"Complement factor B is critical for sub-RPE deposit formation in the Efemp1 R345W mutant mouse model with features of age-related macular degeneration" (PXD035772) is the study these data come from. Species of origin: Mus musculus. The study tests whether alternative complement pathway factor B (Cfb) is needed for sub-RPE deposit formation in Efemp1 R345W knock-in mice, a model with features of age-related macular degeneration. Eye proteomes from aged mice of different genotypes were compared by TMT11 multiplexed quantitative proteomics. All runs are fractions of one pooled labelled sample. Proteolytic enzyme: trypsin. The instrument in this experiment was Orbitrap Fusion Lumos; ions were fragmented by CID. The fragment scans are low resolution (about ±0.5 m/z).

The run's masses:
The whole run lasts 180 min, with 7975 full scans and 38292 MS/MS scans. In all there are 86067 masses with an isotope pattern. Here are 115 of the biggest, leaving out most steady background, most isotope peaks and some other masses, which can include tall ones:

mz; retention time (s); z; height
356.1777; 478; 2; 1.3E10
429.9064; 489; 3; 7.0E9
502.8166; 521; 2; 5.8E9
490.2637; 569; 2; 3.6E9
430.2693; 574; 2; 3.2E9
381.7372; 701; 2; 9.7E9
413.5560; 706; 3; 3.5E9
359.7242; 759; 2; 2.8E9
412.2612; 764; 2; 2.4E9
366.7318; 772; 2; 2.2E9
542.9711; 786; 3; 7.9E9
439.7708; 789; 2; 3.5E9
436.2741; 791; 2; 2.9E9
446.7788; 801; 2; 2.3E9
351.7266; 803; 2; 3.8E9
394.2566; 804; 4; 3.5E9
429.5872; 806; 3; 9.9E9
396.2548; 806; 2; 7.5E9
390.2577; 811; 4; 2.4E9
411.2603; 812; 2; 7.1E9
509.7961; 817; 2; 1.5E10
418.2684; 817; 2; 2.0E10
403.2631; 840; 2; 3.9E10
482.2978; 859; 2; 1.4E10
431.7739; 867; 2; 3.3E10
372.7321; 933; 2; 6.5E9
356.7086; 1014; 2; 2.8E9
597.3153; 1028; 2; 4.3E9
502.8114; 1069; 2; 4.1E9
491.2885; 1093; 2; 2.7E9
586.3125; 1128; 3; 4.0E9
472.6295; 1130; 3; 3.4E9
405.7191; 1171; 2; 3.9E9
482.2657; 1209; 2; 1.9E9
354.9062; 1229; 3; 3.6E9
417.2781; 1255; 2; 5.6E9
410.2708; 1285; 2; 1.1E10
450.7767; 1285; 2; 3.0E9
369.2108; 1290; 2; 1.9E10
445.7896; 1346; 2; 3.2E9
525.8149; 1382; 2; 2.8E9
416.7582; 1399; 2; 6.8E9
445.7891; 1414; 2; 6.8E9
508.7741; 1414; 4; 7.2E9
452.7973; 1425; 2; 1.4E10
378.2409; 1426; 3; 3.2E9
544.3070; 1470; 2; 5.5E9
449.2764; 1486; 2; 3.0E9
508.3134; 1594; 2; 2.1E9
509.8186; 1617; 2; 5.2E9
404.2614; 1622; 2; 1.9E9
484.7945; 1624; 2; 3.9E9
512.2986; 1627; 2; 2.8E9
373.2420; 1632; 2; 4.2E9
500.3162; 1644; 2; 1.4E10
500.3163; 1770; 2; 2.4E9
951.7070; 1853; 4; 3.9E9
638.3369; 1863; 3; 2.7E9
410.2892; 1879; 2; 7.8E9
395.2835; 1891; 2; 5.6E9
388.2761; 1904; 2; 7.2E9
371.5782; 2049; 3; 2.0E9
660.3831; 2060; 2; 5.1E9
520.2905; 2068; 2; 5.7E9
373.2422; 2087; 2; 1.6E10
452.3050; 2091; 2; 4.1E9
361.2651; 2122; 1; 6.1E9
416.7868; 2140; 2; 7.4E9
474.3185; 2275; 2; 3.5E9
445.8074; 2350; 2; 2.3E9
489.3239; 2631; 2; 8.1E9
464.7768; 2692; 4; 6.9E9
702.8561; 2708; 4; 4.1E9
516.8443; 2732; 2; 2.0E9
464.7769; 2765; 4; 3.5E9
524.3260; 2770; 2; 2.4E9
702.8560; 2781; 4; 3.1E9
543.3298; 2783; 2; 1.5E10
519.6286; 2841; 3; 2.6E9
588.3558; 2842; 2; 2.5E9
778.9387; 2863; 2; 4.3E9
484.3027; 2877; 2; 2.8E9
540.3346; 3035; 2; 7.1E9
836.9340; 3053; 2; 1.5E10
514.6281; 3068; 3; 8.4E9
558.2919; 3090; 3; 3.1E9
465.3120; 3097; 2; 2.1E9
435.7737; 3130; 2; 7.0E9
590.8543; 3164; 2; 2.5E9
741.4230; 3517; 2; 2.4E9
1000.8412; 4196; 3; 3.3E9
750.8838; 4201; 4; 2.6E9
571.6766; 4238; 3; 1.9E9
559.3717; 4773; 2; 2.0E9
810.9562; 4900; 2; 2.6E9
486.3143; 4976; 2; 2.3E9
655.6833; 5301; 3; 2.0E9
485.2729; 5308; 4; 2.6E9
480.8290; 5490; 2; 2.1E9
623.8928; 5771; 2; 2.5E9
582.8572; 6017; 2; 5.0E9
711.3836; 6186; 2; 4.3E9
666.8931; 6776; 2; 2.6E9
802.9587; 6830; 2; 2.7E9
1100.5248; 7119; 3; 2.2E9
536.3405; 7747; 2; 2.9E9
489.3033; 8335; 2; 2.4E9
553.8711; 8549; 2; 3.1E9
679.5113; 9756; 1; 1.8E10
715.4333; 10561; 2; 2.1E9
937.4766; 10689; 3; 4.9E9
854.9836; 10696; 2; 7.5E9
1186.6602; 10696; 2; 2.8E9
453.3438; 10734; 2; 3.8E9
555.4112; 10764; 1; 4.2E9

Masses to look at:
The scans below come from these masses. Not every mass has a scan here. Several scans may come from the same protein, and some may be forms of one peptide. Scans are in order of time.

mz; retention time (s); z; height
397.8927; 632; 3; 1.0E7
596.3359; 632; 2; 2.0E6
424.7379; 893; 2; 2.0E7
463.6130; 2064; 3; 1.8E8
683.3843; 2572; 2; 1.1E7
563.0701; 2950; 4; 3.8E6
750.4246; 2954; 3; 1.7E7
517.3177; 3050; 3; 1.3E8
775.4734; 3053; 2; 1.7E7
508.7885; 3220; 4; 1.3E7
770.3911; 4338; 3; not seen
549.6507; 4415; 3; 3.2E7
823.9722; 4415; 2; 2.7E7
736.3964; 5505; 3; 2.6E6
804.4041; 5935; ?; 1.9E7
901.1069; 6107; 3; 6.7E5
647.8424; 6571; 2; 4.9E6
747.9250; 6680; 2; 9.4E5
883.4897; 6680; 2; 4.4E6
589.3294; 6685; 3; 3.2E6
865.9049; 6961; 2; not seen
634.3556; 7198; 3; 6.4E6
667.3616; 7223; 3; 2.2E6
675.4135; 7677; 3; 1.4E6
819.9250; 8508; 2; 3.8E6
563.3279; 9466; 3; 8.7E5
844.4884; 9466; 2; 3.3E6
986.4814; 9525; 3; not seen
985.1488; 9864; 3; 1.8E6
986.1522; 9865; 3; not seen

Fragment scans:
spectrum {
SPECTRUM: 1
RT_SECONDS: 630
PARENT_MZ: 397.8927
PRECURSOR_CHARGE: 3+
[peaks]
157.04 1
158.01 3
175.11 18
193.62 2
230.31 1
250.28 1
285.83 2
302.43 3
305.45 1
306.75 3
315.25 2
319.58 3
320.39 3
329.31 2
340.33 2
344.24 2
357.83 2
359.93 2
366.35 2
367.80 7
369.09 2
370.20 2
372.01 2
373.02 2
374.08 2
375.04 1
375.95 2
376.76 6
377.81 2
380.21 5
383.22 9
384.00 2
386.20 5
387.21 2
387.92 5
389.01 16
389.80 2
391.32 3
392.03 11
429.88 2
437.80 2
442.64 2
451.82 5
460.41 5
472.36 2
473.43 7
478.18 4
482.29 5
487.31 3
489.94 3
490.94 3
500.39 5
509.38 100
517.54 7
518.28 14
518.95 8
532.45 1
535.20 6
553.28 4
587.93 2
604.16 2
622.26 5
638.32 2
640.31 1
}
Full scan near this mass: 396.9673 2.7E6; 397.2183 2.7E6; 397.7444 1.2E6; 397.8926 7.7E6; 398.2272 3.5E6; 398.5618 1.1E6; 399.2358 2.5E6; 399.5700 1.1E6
Annotation:
ion	m/z
y1	175.11
b1	386.20
b1 isotope	387.21
precursor-H2O^3+	392.03
b7^2+	451.82
y4	478.18
b2-NH3	482.29
b8^2+	509.38
y5-NH3	518.28
y5	535.20
y6	622.26
Likeliest peptide: (tmt)-RLASGSTDR
Probability: 0.99
From: Ribosome biogenesis protein WDR12 (Wdr12, Q9JJA4)

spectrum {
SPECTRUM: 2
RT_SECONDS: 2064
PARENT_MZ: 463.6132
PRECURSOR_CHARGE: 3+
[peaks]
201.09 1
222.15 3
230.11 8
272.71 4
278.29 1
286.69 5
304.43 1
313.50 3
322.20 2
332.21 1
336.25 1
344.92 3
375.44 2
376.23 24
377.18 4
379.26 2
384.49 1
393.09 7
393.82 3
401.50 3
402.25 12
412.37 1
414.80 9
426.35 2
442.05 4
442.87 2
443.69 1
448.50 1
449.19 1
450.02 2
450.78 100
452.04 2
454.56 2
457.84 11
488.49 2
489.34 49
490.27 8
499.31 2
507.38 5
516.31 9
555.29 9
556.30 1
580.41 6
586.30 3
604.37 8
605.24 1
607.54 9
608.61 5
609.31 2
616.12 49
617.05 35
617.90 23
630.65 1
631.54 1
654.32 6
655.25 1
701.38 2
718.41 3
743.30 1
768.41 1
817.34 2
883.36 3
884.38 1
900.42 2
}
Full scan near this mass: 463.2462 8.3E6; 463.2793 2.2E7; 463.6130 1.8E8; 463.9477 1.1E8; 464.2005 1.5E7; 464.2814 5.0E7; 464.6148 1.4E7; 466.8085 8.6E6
Annotation:
ion	m/z
b2^2+	222.15
b3^2+	286.69
y1	376.23
y1 isotope	377.18
b6^2+	450.78
precursor-H2O^3+	457.84
y2	489.34
y2 isotope	490.27
b7^2+	507.38
b3-NH3	555.29
b3-NH3 isotope	556.30
y3-H2O	586.30
y3	604.37
y3 isotope	605.24
b4-NH3	654.32
b4-NH3 isotope	655.25
y4	718.41
b6	900.42
Likeliest peptide: (tmt)-GREVNDLK(tmt)
Probability: 0.90
From: DNA topoisomerase 2-beta (Top2b, Q64511)

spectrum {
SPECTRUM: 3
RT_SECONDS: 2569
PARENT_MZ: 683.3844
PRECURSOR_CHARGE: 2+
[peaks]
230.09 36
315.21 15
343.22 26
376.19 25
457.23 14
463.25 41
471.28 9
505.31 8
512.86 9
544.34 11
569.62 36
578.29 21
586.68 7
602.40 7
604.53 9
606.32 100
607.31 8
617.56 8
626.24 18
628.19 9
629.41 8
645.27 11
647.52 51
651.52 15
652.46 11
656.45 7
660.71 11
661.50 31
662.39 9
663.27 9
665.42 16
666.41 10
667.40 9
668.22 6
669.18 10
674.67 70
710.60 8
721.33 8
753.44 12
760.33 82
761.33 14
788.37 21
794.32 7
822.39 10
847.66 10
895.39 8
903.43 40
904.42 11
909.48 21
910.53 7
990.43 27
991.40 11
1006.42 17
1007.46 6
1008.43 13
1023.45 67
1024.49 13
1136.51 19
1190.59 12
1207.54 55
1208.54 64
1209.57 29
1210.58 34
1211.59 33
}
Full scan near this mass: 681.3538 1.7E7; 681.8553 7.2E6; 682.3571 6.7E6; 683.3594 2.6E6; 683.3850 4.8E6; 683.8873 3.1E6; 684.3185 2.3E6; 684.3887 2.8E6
Annotation:
ion	m/z
a1	315.21
b1	343.22
y1	376.19
y2	463.25
b2	471.28
a3	544.34
y3	578.29
b4-NH3	656.45
precursor-H2O^2+	674.67
b5	788.37
y5	794.32
y6	895.39
b6	903.43
b6 isotope	904.42
b7	990.43
b7 isotope	991.40
y7-NH3	1006.42
y7-NH3 isotope	1007.46
y7	1023.45
y7 isotope	1024.49
Likeliest peptide: (tmt)-IQTTDDSK(tmt)
Probability: 0.99
From: Zinc finger protein 655 (Znf655, Q9CZP3)

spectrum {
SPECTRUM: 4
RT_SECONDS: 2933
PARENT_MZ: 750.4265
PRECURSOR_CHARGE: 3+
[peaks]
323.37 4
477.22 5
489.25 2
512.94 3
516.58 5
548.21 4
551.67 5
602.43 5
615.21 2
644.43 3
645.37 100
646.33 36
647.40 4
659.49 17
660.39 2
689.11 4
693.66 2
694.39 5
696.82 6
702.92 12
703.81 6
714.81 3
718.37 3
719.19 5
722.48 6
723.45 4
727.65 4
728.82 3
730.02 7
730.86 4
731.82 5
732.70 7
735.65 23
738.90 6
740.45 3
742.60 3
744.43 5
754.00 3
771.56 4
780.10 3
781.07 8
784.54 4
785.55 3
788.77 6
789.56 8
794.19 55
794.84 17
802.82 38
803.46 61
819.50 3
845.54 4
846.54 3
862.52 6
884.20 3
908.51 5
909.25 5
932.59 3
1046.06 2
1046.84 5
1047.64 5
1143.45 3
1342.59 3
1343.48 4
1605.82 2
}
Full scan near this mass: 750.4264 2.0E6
Annotation:
ion	m/z
y4^2+	323.37
y2	477.22
b7^2+	602.43
y4	645.37
y4 isotope	646.33
b8^2+	659.49
y12^2+ or b9^2+	702.92
b11-H2O^2+	794.19
b11-NH3^2+	794.84
b11^2+	802.82
y7	932.59
Likeliest peptide: (tmt)-K(tmt)EEGEATNSTVPATK(tmt)
Probability: 0.99
From: Cyclic nucleotide-gated channel beta-1 (Cngb1, E1AZ71)

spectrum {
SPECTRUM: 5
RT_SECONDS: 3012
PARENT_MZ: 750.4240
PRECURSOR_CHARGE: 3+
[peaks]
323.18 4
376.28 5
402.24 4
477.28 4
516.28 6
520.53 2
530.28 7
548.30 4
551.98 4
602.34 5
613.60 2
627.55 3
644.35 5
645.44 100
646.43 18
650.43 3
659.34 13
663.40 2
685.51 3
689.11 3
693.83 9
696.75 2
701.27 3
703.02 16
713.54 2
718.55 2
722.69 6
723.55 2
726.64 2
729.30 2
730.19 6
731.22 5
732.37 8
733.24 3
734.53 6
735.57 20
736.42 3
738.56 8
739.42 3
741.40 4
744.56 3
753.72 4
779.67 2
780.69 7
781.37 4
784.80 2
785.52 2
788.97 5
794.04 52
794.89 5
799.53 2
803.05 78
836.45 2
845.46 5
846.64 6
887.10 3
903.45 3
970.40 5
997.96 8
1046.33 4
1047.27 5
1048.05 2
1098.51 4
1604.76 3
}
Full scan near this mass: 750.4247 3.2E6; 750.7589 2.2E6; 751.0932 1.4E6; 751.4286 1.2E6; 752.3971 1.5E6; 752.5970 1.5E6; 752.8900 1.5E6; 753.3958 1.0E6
Same precursor as scan 4. Recurring here: scan 4's b7^2+, b8^2+, b11^2+, y2, y4 and y4^2+.
Annotation:
ion	m/z
y4^2+	323.18
y1	376.28
y2	477.28
b5^2+	516.28
y3-H2O	530.28
y3	548.30
b6^2+	551.98
b7^2+	602.34
y4	645.44
y4 isotope	646.43
b8^2+	659.34
b9-H2O^2+ or y12-H2O^2+	693.83
y12^2+ or b9^2+	703.02
b11-H2O^2+	794.04
b11^2+	803.05
b13^2+	887.10
b11	1604.76
Likeliest peptide: (tmt)-K(tmt)EEGEATNSTVPATK(tmt)
Probability: 0.99
From: Cyclic nucleotide-gated channel beta-1 (Cngb1, E1AZ71)

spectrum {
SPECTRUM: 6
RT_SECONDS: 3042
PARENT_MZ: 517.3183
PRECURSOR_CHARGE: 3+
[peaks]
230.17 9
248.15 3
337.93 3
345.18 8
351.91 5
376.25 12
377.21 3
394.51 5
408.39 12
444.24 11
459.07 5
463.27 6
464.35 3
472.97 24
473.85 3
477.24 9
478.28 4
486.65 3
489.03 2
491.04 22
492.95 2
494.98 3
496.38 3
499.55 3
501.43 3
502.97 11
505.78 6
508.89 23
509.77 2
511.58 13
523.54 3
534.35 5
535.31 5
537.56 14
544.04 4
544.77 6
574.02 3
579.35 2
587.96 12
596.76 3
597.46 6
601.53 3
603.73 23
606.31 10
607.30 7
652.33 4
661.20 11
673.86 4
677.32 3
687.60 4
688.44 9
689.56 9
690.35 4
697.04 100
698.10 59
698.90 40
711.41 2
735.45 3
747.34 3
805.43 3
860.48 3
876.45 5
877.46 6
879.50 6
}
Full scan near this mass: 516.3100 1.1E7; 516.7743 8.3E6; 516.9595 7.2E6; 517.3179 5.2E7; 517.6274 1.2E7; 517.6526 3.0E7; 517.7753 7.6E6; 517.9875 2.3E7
Annotation:
ion	m/z
b1	345.18
y1	376.25
y1 isotope	377.21
b3^2+	408.39
b4^2+	472.97
y2	477.24
y2 isotope	478.28
precursor-H2O^3+	511.58
b5^2+	537.56
b6^2+	587.96
y6^2+	603.73
y3	606.31
y4	735.45
Likeliest peptide: (tmt)-DK(tmt)LEETK(tmt)
Probability: 0.99
From: Serpin B5 (Serpinb5, P70124)

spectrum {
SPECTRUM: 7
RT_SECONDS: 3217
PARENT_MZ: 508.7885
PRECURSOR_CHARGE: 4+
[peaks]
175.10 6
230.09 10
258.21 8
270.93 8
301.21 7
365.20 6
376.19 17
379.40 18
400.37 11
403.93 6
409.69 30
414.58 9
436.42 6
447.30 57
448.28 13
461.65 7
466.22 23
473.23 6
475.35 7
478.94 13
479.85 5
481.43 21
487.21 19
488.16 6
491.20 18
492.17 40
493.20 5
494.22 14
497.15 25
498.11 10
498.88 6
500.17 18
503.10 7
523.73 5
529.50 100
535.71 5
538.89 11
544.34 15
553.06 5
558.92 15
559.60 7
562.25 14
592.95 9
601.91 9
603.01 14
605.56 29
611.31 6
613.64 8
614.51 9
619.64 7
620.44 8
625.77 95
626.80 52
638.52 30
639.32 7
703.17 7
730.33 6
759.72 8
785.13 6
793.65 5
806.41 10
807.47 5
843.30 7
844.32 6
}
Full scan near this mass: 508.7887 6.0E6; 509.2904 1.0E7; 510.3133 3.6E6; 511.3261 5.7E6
Annotation:
ion	m/z
b2^2+	258.21
y1	376.19
b4^2+	379.40
b8^3+	409.69
b5^2+	414.58
y2	447.30
y2 isotope	448.28
b6^2+	478.94
a2	487.21
b10^3+	491.20
b2-H2O	497.15
b2-H2O isotope	498.11
b11^3+	529.50
b7^2+	535.71
y7^2+	538.89
y3-H2O	544.34
y12^3+	558.92
y3	562.25
y8^2+	603.01
b3-NH3	611.31
y9^2+	638.52
y5	806.41
y5 isotope	807.47
Likeliest peptide: (tmt)-ERIEAQNRPFDAK(tmt)
Probability: 0.99
From: Myosin-2 (Myh2, G3UW82)

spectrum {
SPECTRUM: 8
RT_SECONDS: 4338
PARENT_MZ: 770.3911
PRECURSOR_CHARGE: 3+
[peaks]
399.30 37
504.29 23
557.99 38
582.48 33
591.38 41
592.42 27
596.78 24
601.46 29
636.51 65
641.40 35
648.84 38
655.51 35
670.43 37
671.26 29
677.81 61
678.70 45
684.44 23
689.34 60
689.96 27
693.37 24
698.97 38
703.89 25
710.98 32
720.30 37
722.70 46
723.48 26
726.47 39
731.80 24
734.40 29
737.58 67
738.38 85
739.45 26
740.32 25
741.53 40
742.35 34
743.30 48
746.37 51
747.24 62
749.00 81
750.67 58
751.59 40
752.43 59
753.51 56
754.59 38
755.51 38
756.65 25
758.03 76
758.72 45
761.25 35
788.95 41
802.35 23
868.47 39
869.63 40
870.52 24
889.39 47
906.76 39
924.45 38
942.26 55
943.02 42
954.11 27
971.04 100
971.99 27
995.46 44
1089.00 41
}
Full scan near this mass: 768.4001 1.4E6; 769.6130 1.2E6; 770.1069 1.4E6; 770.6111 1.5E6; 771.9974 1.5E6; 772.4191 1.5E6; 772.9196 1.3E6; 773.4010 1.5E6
Annotation:
ion	m/z
y2	504.29
b10^2+	557.99
y3	591.38
b11^2+	601.46
b13-H2O^2+	684.44
b13^2+	693.37
y12^2+	710.98
y4	738.38
y4 isotope	739.45
b6	802.35
b7	889.39
y6	924.45
y7	995.46
Likeliest peptide: (tmt)-EANNGSSPAGSLADAM(ox)SQK(tmt)
Probability: 0.60
From: Signal transducer and activator of transcription 5B (Stat5b, P42232), if the peptide is right

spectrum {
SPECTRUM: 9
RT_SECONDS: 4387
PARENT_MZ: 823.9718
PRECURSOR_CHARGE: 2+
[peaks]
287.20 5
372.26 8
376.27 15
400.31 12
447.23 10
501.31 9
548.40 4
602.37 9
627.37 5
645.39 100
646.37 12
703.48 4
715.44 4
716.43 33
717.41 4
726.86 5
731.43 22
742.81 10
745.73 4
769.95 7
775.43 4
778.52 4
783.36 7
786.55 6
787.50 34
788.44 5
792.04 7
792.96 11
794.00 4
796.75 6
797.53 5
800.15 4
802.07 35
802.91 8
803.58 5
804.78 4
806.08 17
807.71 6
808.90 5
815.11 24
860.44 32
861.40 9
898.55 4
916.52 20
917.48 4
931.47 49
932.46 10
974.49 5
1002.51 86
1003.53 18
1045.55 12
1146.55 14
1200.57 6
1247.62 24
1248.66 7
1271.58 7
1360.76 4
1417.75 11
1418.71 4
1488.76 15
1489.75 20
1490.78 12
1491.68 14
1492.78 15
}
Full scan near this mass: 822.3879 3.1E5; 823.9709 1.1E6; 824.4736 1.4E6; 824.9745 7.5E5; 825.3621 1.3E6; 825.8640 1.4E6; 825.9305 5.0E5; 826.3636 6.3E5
Annotation:
ion	m/z
b1	287.20
a2	372.26
y1	376.27
b2	400.31
y2	447.23
b3	501.31
y3	548.40
b4	602.37
y4-H2O	627.37
y4	645.39
y4 isotope	646.37
a5	703.48
y5	716.43
y5 isotope	717.41
b5	731.43
y6	787.50
y6 isotope	788.44
precursor-H2O^2+	815.11
b6	860.44
b6 isotope	861.40
y7-H2O	898.55
y7	916.52
y7 isotope	917.48
b7	931.47
b7 isotope	932.46
a8	974.49
b8	1002.51
b8 isotope	1003.53
y8	1045.55
y9	1146.55
b10	1200.57
y10	1247.62
y10 isotope	1248.66
b11	1271.58
y11	1360.76
Likeliest peptide: (tmt)-GITTEEAAPTAK(tmt)
Probability: 0.99
From: Rhodopsin kinase GRK1 (Grk1, Q9WVL4)

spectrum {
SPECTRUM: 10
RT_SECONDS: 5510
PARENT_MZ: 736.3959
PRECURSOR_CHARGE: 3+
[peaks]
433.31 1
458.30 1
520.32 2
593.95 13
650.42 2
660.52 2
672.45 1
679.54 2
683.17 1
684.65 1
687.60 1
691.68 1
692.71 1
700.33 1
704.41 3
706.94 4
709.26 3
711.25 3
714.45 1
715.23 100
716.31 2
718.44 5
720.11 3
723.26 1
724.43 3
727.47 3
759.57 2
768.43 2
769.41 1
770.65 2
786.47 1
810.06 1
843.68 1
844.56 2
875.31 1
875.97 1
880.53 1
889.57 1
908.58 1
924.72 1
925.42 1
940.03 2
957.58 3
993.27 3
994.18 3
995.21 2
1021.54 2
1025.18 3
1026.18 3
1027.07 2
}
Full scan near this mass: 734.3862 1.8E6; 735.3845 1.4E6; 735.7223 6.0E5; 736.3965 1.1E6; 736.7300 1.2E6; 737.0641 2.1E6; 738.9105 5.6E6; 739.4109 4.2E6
Annotation:
ion	m/z
b8^2+	593.95
b10^2+	706.94
y11^2+	711.25
y5	724.43
y8	1021.54
Likeliest peptide: (tmt)-VEAQEREDILAGM(ox)SGK(tmt)
Probability: 0.99
From: DNA topoisomerase 2-beta (Top2b, Q64511)

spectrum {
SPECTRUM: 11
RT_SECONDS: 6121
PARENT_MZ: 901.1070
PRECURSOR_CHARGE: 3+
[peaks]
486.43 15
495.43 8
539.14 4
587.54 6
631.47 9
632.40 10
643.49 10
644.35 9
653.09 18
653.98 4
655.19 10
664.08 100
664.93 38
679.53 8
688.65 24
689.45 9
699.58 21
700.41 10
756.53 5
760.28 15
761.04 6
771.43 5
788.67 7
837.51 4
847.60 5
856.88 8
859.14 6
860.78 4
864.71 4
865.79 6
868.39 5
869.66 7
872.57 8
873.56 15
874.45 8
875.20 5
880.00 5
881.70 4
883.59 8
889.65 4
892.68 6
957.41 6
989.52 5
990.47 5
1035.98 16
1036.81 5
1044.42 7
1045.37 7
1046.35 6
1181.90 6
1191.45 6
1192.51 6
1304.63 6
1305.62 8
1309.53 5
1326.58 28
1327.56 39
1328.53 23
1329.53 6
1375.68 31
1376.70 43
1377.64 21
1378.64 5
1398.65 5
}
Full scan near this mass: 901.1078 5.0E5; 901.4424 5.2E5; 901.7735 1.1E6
Annotation:
ion	m/z
b5	631.47
b12^2+	653.09
y10^2+	664.08
b13^2+	688.65
y11^2+	699.58
b7-H2O	771.43
y14^2+	856.88
y6	957.41
b9	989.52
y18^2+	1035.98
y7	1044.42
b11	1191.45
b11 isotope	1192.51
b12	1304.63
y10-NH3	1309.53
y10	1326.58
b13	1375.68
Likeliest peptide: (tmt)-VSGSATGTVSDLAPGQSGM(ox)DDM(ox)K(tmt)
Probability: 0.90
From: Pre-mRNA-splicing factor SYF1 (Xab2, Q9DCD2)

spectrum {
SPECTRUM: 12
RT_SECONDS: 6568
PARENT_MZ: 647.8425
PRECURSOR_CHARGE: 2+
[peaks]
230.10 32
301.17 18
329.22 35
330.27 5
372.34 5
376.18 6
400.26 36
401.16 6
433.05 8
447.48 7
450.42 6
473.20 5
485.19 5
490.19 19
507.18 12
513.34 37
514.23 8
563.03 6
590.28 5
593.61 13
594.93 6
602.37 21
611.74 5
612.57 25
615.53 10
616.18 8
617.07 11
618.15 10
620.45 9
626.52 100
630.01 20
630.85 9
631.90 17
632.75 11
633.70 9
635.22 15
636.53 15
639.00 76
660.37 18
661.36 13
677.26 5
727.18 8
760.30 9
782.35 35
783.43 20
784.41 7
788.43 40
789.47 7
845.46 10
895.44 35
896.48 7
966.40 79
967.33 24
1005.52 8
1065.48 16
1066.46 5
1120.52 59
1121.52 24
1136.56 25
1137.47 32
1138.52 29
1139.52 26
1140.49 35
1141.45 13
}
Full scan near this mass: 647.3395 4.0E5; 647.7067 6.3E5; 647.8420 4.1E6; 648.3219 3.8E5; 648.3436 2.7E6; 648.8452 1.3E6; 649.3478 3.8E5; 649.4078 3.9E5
Annotation:
ion	m/z
a1	301.17
b1	329.22
a2	372.34
b2	400.26
b2 isotope	401.16
y3-NH3	433.05
y4-NH3	490.19
y4	507.18
b3	513.34
b3 isotope	514.23
y5	635.22
precursor-H2O^2+	639.00
b4	660.37
y6	782.35
y6 isotope	783.43
b5	788.43
b5 isotope	789.47
b6	845.46
y7	895.44
y7 isotope	896.48
y8	966.40
y8 isotope	967.33
b7	1005.52
b8	1120.52
b8 isotope	1121.52
Likeliest peptide: (tmt)-VALFQGC(cam)DR
Probability: 0.99
From: Cyclic nucleotide-gated channel beta-1 (Cngb1, E1AZ71)

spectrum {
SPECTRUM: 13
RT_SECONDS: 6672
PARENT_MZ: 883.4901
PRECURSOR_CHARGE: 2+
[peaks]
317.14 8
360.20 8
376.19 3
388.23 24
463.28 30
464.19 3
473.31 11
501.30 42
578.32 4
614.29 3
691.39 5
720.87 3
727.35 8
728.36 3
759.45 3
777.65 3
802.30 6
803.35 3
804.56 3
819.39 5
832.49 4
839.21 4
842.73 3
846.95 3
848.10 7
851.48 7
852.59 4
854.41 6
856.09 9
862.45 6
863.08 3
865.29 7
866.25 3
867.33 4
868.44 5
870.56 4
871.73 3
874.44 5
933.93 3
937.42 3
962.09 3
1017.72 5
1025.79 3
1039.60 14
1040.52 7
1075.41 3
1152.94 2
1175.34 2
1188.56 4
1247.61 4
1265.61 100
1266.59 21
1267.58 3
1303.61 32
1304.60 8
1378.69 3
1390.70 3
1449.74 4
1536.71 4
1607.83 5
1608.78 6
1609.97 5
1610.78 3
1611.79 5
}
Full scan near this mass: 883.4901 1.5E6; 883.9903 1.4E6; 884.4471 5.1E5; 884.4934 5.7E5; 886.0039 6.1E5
Annotation:
ion	m/z
b1	317.14
a2	360.20
y1	376.19
b2	388.23
y2	463.28
y2 isotope	464.19
a3	473.31
b3	501.30
y3	578.32
y4	691.39
b5	727.35
b5 isotope	728.36
y5	854.41
precursor-H2O^2+	874.44
y7	1039.60
y7 isotope	1040.52
b8	1075.41
b9	1188.56
y9-H2O	1247.61
y9	1265.61
y9 isotope	1266.59
b10	1303.61
b10 isotope	1304.60
y10	1378.69
b11	1390.70
y11	1449.74
Likeliest peptide: (tmt)-SAIPEGQYIDSK(tmt)
Probability: 0.99
From: Myosin-2 (Myh2, G3UW82)

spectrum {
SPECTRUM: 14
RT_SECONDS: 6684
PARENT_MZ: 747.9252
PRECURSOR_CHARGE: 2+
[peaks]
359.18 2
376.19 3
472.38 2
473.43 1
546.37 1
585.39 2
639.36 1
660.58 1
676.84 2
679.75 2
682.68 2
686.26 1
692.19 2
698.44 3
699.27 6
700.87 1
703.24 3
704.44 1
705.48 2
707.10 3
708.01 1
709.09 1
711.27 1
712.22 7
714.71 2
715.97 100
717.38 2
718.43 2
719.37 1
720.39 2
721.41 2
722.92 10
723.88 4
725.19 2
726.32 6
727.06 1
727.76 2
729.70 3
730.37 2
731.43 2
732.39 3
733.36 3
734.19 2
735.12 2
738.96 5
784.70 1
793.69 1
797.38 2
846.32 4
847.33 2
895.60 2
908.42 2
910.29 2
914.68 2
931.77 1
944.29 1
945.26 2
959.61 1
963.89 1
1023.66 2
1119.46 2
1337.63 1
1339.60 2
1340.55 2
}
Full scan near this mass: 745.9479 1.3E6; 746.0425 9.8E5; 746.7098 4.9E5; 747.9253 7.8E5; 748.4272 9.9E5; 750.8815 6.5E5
Annotation:
ion	m/z
y1	376.19
b4	732.39
precursor-H2O^2+	738.96
y5	910.29
Likeliest peptide: (tmt)-ELIM(ox)C(cam)NIK(tmt)
Probability: 0.90
From: Intersectin-1 (Itsn1, Q9Z0R4)

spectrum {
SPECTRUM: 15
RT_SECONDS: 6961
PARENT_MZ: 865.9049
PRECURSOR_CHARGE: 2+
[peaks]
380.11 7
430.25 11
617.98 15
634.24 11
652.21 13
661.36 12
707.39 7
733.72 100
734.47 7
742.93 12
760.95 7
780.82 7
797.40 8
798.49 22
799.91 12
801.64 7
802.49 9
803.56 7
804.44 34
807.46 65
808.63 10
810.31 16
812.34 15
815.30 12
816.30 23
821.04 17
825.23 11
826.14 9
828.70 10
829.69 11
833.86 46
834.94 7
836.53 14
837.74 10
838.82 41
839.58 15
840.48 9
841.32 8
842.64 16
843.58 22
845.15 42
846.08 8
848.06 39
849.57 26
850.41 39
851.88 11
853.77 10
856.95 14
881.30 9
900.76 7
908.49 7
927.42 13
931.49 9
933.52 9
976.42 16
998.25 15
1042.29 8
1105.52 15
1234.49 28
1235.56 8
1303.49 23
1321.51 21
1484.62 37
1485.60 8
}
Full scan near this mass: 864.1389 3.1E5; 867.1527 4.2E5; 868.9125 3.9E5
Annotation:
ion	m/z
b2	430.25
b4	634.24
b6	804.44
precursor-H2O^2+	856.95
y8	927.42
b8	976.42
y9	998.25
b9	1105.52
b10	1234.49
b10 isotope	1235.56
b11-H2O	1303.49
b11	1321.51
b12	1484.62
b12 isotope	1485.60
Likeliest peptide: (tmt)-TVGM(ox)VAGDEESYEV
Probability: 0.99
From: Creatine kinase S-type, mitochondrial (Ckmt2, Q6P8J7)

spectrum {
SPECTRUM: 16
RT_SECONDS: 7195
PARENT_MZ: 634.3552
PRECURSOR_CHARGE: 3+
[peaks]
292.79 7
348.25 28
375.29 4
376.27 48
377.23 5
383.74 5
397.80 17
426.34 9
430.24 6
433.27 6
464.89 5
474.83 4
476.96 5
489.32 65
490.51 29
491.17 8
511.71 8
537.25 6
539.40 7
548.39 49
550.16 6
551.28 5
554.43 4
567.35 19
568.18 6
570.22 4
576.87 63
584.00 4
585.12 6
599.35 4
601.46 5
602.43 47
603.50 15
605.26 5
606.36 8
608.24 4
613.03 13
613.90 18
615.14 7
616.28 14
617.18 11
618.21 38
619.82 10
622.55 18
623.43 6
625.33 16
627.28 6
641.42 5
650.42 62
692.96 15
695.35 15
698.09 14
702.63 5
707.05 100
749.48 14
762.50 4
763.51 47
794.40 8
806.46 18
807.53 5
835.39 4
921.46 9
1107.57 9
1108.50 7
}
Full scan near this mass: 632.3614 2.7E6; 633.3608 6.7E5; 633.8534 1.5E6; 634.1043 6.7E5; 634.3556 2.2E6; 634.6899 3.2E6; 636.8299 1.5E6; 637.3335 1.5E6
Annotation:
ion	m/z
b4^2+	348.25
y4^2+	375.29
y1	376.27
y1 isotope	377.23
b5^2+	397.80
b6^2+	426.34
b2	430.24
y2	489.32
y2 isotope	490.51
b7^2+ or y11^3+	491.17
b8^2+	548.39
y8^2+	554.43
b3	567.35
b3 isotope	568.18
b9^2+	576.87
y3	602.43
y3 isotope	603.50
b10^2+	650.42
b4	695.35
b11^2+	707.05
y4	749.48
b12^2+	763.51
b5	794.40
y5	806.46
y5 isotope	807.53
y6	921.46
y8	1107.57
y8 isotope	1108.50
Likeliest peptide: (tmt)-AEHQVGEDGFLLK(tmt)
Probability: 0.99
From: Signal transducer and activator of transcription 5B (Stat5b, P42232) (or a close relative)

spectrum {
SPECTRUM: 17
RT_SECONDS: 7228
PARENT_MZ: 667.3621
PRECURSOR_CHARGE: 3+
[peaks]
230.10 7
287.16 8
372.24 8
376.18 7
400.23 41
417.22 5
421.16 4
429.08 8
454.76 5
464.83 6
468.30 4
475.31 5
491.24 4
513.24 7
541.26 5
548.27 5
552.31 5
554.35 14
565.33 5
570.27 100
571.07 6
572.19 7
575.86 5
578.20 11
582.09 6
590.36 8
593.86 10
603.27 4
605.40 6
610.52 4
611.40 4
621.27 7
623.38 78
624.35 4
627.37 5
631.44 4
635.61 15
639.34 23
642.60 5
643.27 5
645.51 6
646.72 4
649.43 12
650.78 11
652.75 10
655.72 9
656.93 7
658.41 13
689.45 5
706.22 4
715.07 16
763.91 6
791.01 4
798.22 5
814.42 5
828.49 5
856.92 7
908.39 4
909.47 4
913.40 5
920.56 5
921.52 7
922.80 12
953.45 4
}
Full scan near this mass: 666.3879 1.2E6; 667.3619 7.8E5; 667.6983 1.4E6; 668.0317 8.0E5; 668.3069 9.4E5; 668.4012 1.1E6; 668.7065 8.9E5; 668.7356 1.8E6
Annotation:
ion	m/z
b3-H2O	554.35
b3	572.19
b9^2+	578.20
y11^2+	593.86
y12-H2O^2+	649.43
y12^2+	658.41
y13^2+	715.07
b5	814.42
Likeliest peptide: (tmt)-VQDLEAAQALAQSDRR
Probability: 0.65
From: Unconventional myosin-Vb (Myo5b, P21271), if the peptide is right

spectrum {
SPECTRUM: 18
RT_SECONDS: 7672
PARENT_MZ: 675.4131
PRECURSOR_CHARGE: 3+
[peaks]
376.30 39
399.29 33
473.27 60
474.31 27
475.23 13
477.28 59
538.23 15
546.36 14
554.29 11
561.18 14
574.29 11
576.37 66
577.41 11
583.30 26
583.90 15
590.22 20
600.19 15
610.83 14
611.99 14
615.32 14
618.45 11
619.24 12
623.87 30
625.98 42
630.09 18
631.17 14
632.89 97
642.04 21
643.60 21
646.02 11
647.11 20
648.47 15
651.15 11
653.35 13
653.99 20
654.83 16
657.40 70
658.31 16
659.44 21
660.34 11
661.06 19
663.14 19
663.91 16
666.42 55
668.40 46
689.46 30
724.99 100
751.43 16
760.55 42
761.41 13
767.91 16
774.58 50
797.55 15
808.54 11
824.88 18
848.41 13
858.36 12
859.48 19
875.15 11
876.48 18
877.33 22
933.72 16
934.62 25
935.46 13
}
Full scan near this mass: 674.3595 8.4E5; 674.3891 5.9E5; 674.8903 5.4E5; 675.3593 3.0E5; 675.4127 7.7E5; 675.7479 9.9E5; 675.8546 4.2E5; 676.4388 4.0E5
Annotation:
ion	m/z
y1	376.30
b5^2+	399.29
y2	477.28
b3	554.29
y3	576.37
y3 isotope	577.41
b9^2+	583.30
b10-H2O^2+	623.87
b10^2+	632.89
b11^2+	668.40
y4	689.46
b12^2+	724.99
y5	760.55
y5 isotope	761.41
b13^2+	774.58
b14^2+	824.88
y6	859.48
Likeliest peptide: (tmt)-ARPQDLGPTVAIVTK(tmt)
Probability: 0.99
From: TBC1 domain family member 5 (Tbc1d5, Q80XQ2)

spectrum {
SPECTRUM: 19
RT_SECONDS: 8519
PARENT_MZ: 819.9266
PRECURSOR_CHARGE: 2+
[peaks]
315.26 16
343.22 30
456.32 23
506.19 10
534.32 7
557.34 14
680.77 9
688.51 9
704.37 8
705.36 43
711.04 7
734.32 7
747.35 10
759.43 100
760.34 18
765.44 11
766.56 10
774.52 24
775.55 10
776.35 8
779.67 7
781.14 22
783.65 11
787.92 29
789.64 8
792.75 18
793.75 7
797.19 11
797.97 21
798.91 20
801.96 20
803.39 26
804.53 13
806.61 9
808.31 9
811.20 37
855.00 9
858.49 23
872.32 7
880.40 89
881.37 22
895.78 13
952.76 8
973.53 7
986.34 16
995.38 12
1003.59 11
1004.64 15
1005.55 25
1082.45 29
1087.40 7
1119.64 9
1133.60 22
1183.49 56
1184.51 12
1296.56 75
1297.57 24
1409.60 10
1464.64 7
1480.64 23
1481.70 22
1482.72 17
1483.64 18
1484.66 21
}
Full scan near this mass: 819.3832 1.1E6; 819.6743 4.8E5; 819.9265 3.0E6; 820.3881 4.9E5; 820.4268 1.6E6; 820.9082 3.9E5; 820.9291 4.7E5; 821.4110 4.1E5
Annotation:
ion	m/z
a1	315.26
b1	343.22
b2	456.32
y4	506.19
b3	557.34
b5	759.43
b5 isotope	760.34
precursor-H2O^2+	811.20
b6	858.49
y7	880.40
y7 isotope	881.37
y8	995.38
b7	1005.55
y9	1082.45
b8	1133.60
y10	1183.49
y10 isotope	1184.51
y11	1296.56
y11 isotope	1297.57
b11	1464.64
Likeliest peptide: (tmt)-ILTSDVFQGC(cam)NR
Probability: 0.99
From: von Willebrand factor (Vwf, Q8CIZ8)

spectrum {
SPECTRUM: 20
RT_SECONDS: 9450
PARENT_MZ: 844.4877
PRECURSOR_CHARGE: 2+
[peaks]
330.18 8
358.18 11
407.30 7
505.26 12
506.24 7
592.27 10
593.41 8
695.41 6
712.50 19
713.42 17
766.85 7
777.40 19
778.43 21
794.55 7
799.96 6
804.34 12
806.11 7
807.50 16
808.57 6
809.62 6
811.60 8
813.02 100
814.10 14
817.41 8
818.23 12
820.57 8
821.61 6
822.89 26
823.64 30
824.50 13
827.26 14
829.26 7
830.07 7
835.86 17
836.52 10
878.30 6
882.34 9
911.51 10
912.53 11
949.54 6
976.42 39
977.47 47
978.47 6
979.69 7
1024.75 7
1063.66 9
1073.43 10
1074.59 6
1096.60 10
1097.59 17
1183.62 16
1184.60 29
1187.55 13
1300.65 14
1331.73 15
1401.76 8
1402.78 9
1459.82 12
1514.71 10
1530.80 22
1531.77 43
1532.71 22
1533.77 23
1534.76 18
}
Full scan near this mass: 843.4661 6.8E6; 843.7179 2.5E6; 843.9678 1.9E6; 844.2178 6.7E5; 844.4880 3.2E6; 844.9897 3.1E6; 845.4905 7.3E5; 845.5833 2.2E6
Annotation:
ion	m/z
a2	330.18
b2	358.18
b3	505.26
b4	592.27
y6-NH3	695.41
y6	712.50
b6	777.40
y8	911.51
b8	976.42
b9	1073.43
b9 isotope	1074.59
y10	1096.60
y11	1183.62
y13	1401.76
Likeliest peptide: (tmt)-GAFSGQAQPLLTLR
Probability: 0.99
From: TBC1 domain family member 5 (Tbc1d5, Q80XQ2)

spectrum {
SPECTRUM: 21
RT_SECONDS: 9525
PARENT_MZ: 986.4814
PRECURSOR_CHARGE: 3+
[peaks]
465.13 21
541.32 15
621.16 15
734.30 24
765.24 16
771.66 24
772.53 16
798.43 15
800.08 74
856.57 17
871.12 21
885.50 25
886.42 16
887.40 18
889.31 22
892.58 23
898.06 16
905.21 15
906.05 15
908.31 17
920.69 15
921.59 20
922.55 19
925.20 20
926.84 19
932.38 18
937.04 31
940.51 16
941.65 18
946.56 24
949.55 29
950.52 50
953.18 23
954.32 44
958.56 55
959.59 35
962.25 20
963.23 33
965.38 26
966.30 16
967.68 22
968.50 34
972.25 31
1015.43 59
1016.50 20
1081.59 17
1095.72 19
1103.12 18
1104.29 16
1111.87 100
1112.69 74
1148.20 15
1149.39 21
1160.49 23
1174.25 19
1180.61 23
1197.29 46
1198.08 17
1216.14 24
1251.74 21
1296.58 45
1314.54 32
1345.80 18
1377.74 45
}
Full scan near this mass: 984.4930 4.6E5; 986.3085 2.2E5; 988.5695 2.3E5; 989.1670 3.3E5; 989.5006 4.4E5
Annotation:
ion	m/z
b13^2+	765.24
b6	798.43
b15^2+	871.12
b7	885.50
b7 isotope	886.42
y16^2+	889.31
b16^2+	921.59
b17-H2O^2+	963.23
b17^2+	972.25
y9	1015.43
y9 isotope	1016.50
b9	1081.59
b20^2+	1149.39
b10 or y22^2+	1180.61
b11	1251.74
y12	1314.54
Likeliest peptide: (tmt)-ALSPAESPVVAW(kyn)SDPTTPQEADGQDR
Probability: 0.40
From: Cyclic nucleotide-gated channel beta-1 (Cngb1, E1AZ71), if the peptide is right

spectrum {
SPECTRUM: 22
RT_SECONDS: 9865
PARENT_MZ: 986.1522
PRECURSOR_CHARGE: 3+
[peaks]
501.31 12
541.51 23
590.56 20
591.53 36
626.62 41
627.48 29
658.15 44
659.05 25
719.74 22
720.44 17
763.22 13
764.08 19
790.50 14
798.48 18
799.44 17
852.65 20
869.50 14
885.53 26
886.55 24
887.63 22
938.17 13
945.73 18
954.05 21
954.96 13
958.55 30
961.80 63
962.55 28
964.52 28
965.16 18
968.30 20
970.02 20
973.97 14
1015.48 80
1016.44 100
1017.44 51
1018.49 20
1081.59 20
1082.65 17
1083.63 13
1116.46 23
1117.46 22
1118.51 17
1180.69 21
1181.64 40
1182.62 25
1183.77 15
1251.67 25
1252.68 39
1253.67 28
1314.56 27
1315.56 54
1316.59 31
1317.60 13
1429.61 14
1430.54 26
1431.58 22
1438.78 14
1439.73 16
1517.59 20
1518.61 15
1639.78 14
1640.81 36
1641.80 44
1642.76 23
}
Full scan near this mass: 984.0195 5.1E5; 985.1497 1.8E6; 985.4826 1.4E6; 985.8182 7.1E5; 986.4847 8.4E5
Annotation:
ion	m/z
b3	501.31
b11^2+	626.62
y12^2+	658.15
b13^2+	763.22
y7	790.50
b6	798.48
b7	885.53
b8-H2O	964.52
b17^2+	970.02
y9	1015.48
b9	1081.59
y10	1116.46
b10	1180.69
b11	1251.67
y12	1314.56
y13	1429.61
b14	1639.78
Likeliest peptide: (tmt)-ALSPAESPVVAWSDPTTPQEADGQDR at M+3
Probability: 0.60
Alternatives: (tmt)-ALSPAESPVVAWSDPTTPQEADGQ(deam)DR at M+2, probability 0.25; (tmt)-ALSPAESPVVAWSDPTTPQ(deam)EADGQDR at M+2, probability 0.05
The 1 Da shift has two readings: isotope or deamidation.
From: Cyclic nucleotide-gated channel beta-1 (Cngb1, E1AZ71)

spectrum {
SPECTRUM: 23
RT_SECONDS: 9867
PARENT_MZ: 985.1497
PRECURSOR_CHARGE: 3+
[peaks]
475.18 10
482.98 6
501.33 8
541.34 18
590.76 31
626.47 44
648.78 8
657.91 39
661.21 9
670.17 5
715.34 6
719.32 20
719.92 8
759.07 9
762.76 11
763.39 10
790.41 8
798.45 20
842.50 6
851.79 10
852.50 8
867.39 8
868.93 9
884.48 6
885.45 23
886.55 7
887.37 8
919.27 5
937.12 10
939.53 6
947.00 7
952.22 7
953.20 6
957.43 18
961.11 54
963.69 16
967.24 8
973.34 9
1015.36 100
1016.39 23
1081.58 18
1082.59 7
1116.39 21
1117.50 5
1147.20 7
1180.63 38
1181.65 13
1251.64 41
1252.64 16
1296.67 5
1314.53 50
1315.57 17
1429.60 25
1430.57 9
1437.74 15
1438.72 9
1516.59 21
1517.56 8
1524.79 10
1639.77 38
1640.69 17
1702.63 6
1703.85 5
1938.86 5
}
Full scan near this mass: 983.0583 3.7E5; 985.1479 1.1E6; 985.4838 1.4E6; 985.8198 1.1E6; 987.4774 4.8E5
Annotation:
ion	m/z
y4	475.18
b3	501.33
b9^2+	541.34
b10^2+	590.76
b11^2+	626.47
y12^2+	657.91
y6	661.21
y13^2+	715.34
b12^2+	719.32
y14^2+	759.07
b13^2+	762.76
y7	790.41
b6	798.45
y15^2+	851.79
b7-H2O	867.39
b15^2+	868.93
b7	885.45
b7 isotope	886.55
y16^2+	887.37
y17^2+	937.12
b17-H2O^2+	961.11
y9	1015.36
y9 isotope	1016.39
b9	1081.58
y10	1116.39
y10 isotope	1117.50
b20^2+	1147.20
b10	1180.63
b10 isotope	1181.65
b11	1251.64
b11 isotope	1252.64
y12-H2O	1296.67
y12	1314.53
y12 isotope	1315.57
y13	1429.60
y13 isotope	1430.57
b12	1437.74
b12 isotope	1438.72
y14	1516.59
y14 isotope	1517.56
b13	1524.79
b14	1639.77
b14 isotope	1640.69
y15	1702.63
b17	1938.86
Likeliest peptide: (tmt)-ALSPAESPVVAWSDPTTPQEADGQDR
Probability: 0.99
From: Cyclic nucleotide-gated channel beta-1 (Cngb1, E1AZ71)

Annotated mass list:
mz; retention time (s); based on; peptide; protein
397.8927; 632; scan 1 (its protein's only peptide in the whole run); (tmt)-RLASGSTDR; Wdr12 (rests on one peptide)
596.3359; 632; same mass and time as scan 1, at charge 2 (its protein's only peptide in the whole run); (tmt)-RLASGSTDR; Wdr12 (rests on one peptide)
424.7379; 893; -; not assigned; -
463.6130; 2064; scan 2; (tmt)-GREVNDLK(tmt); Top2b
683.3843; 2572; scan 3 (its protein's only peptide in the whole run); (tmt)-IQTTDDSK(tmt); Znf655 (rests on one peptide)
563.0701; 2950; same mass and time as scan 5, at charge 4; (tmt)-K(tmt)EEGEATNSTVPATK(tmt); Cngb1
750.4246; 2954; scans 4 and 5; (tmt)-K(tmt)EEGEATNSTVPATK(tmt); Cngb1
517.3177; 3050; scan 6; (tmt)-DK(tmt)LEETK(tmt); Serpinb5
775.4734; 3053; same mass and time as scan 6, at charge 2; (tmt)-DK(tmt)LEETK(tmt); Serpinb5
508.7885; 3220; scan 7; (tmt)-ERIEAQNRPFDAK(tmt); Myh2
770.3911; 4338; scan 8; (tmt)-EANNGSSPAGSLADAM(ox)SQK(tmt) (uncertain); Stat5b, if the peptide is right
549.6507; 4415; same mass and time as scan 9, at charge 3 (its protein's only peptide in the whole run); (tmt)-GITTEEAAPTAK(tmt); Grk1 (rests on one peptide)
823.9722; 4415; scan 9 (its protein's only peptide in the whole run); (tmt)-GITTEEAAPTAK(tmt); Grk1 (rests on one peptide)
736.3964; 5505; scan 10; (tmt)-VEAQEREDILAGM(ox)SGK(tmt); Top2b
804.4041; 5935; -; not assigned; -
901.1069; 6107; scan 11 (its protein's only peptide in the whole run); (tmt)-VSGSATGTVSDLAPGQSGM(ox)DDM(ox)K(tmt); Xab2 (rests on one peptide)
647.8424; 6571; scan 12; (tmt)-VALFQGC(cam)DR; Cngb1
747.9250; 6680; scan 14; (tmt)-ELIM(ox)C(cam)NIK(tmt); Itsn1
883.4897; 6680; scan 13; (tmt)-SAIPEGQYIDSK(tmt); Myh2
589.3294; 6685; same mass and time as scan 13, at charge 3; (tmt)-SAIPEGQYIDSK(tmt); Myh2
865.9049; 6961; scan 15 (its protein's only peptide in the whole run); (tmt)-TVGM(ox)VAGDEESYEV; Ckmt2 (rests on one peptide)
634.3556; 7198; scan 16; (tmt)-AEHQVGEDGFLLK(tmt); Stat5b (or a close relative)
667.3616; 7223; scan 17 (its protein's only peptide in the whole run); (tmt)-VQDLEAAQALAQSDRR (uncertain); Myo5b, if the peptide is right (rests on one peptide)
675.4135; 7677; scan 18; (tmt)-ARPQDLGPTVAIVTK(tmt); Tbc1d5
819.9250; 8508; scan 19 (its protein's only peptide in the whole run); (tmt)-ILTSDVFQGC(cam)NR; Vwf (rests on one peptide)
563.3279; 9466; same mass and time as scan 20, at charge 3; (tmt)-GAFSGQAQPLLTLR; Tbc1d5
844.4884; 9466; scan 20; (tmt)-GAFSGQAQPLLTLR; Tbc1d5
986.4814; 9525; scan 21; (tmt)-ALSPAESPVVAW(kyn)SDPTTPQEADGQDR (only a guess); Cngb1, if the peptide is right
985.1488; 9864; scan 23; (tmt)-ALSPAESPVVAWSDPTTPQEADGQDR; Cngb1
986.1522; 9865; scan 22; (tmt)-ALSPAESPVVAWSDPTTPQEADGQDR at M+3 (uncertain); Cngb1

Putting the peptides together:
- Scans 2 and 10: 2 peptides of DNA topoisomerase 2-beta (Top2b, Q64511). These scans cover residues 1158-1165 and 1187-1202 of its 1612 residues.
- Scans 4, 5, 12, 22 and 23: 3 peptides of Cyclic nucleotide-gated channel beta-1 (Cngb1, E1AZ71). These scans cover residues 524-538, 603-628 and 1036-1044 of its 1325 residues. Scan 21 may belong here too.
- Scans 7 and 13: 2 peptides of Myosin-2 (Myh2, G3UW82). These scans cover residues 23-35 and 735-746 of its 1942 residues.
- Scans 18 and 20: 2 peptides of TBC1 domain family member 5 (Tbc1d5, Q80XQ2). These scans cover residues 286-300 and 747-760 of its 815 residues.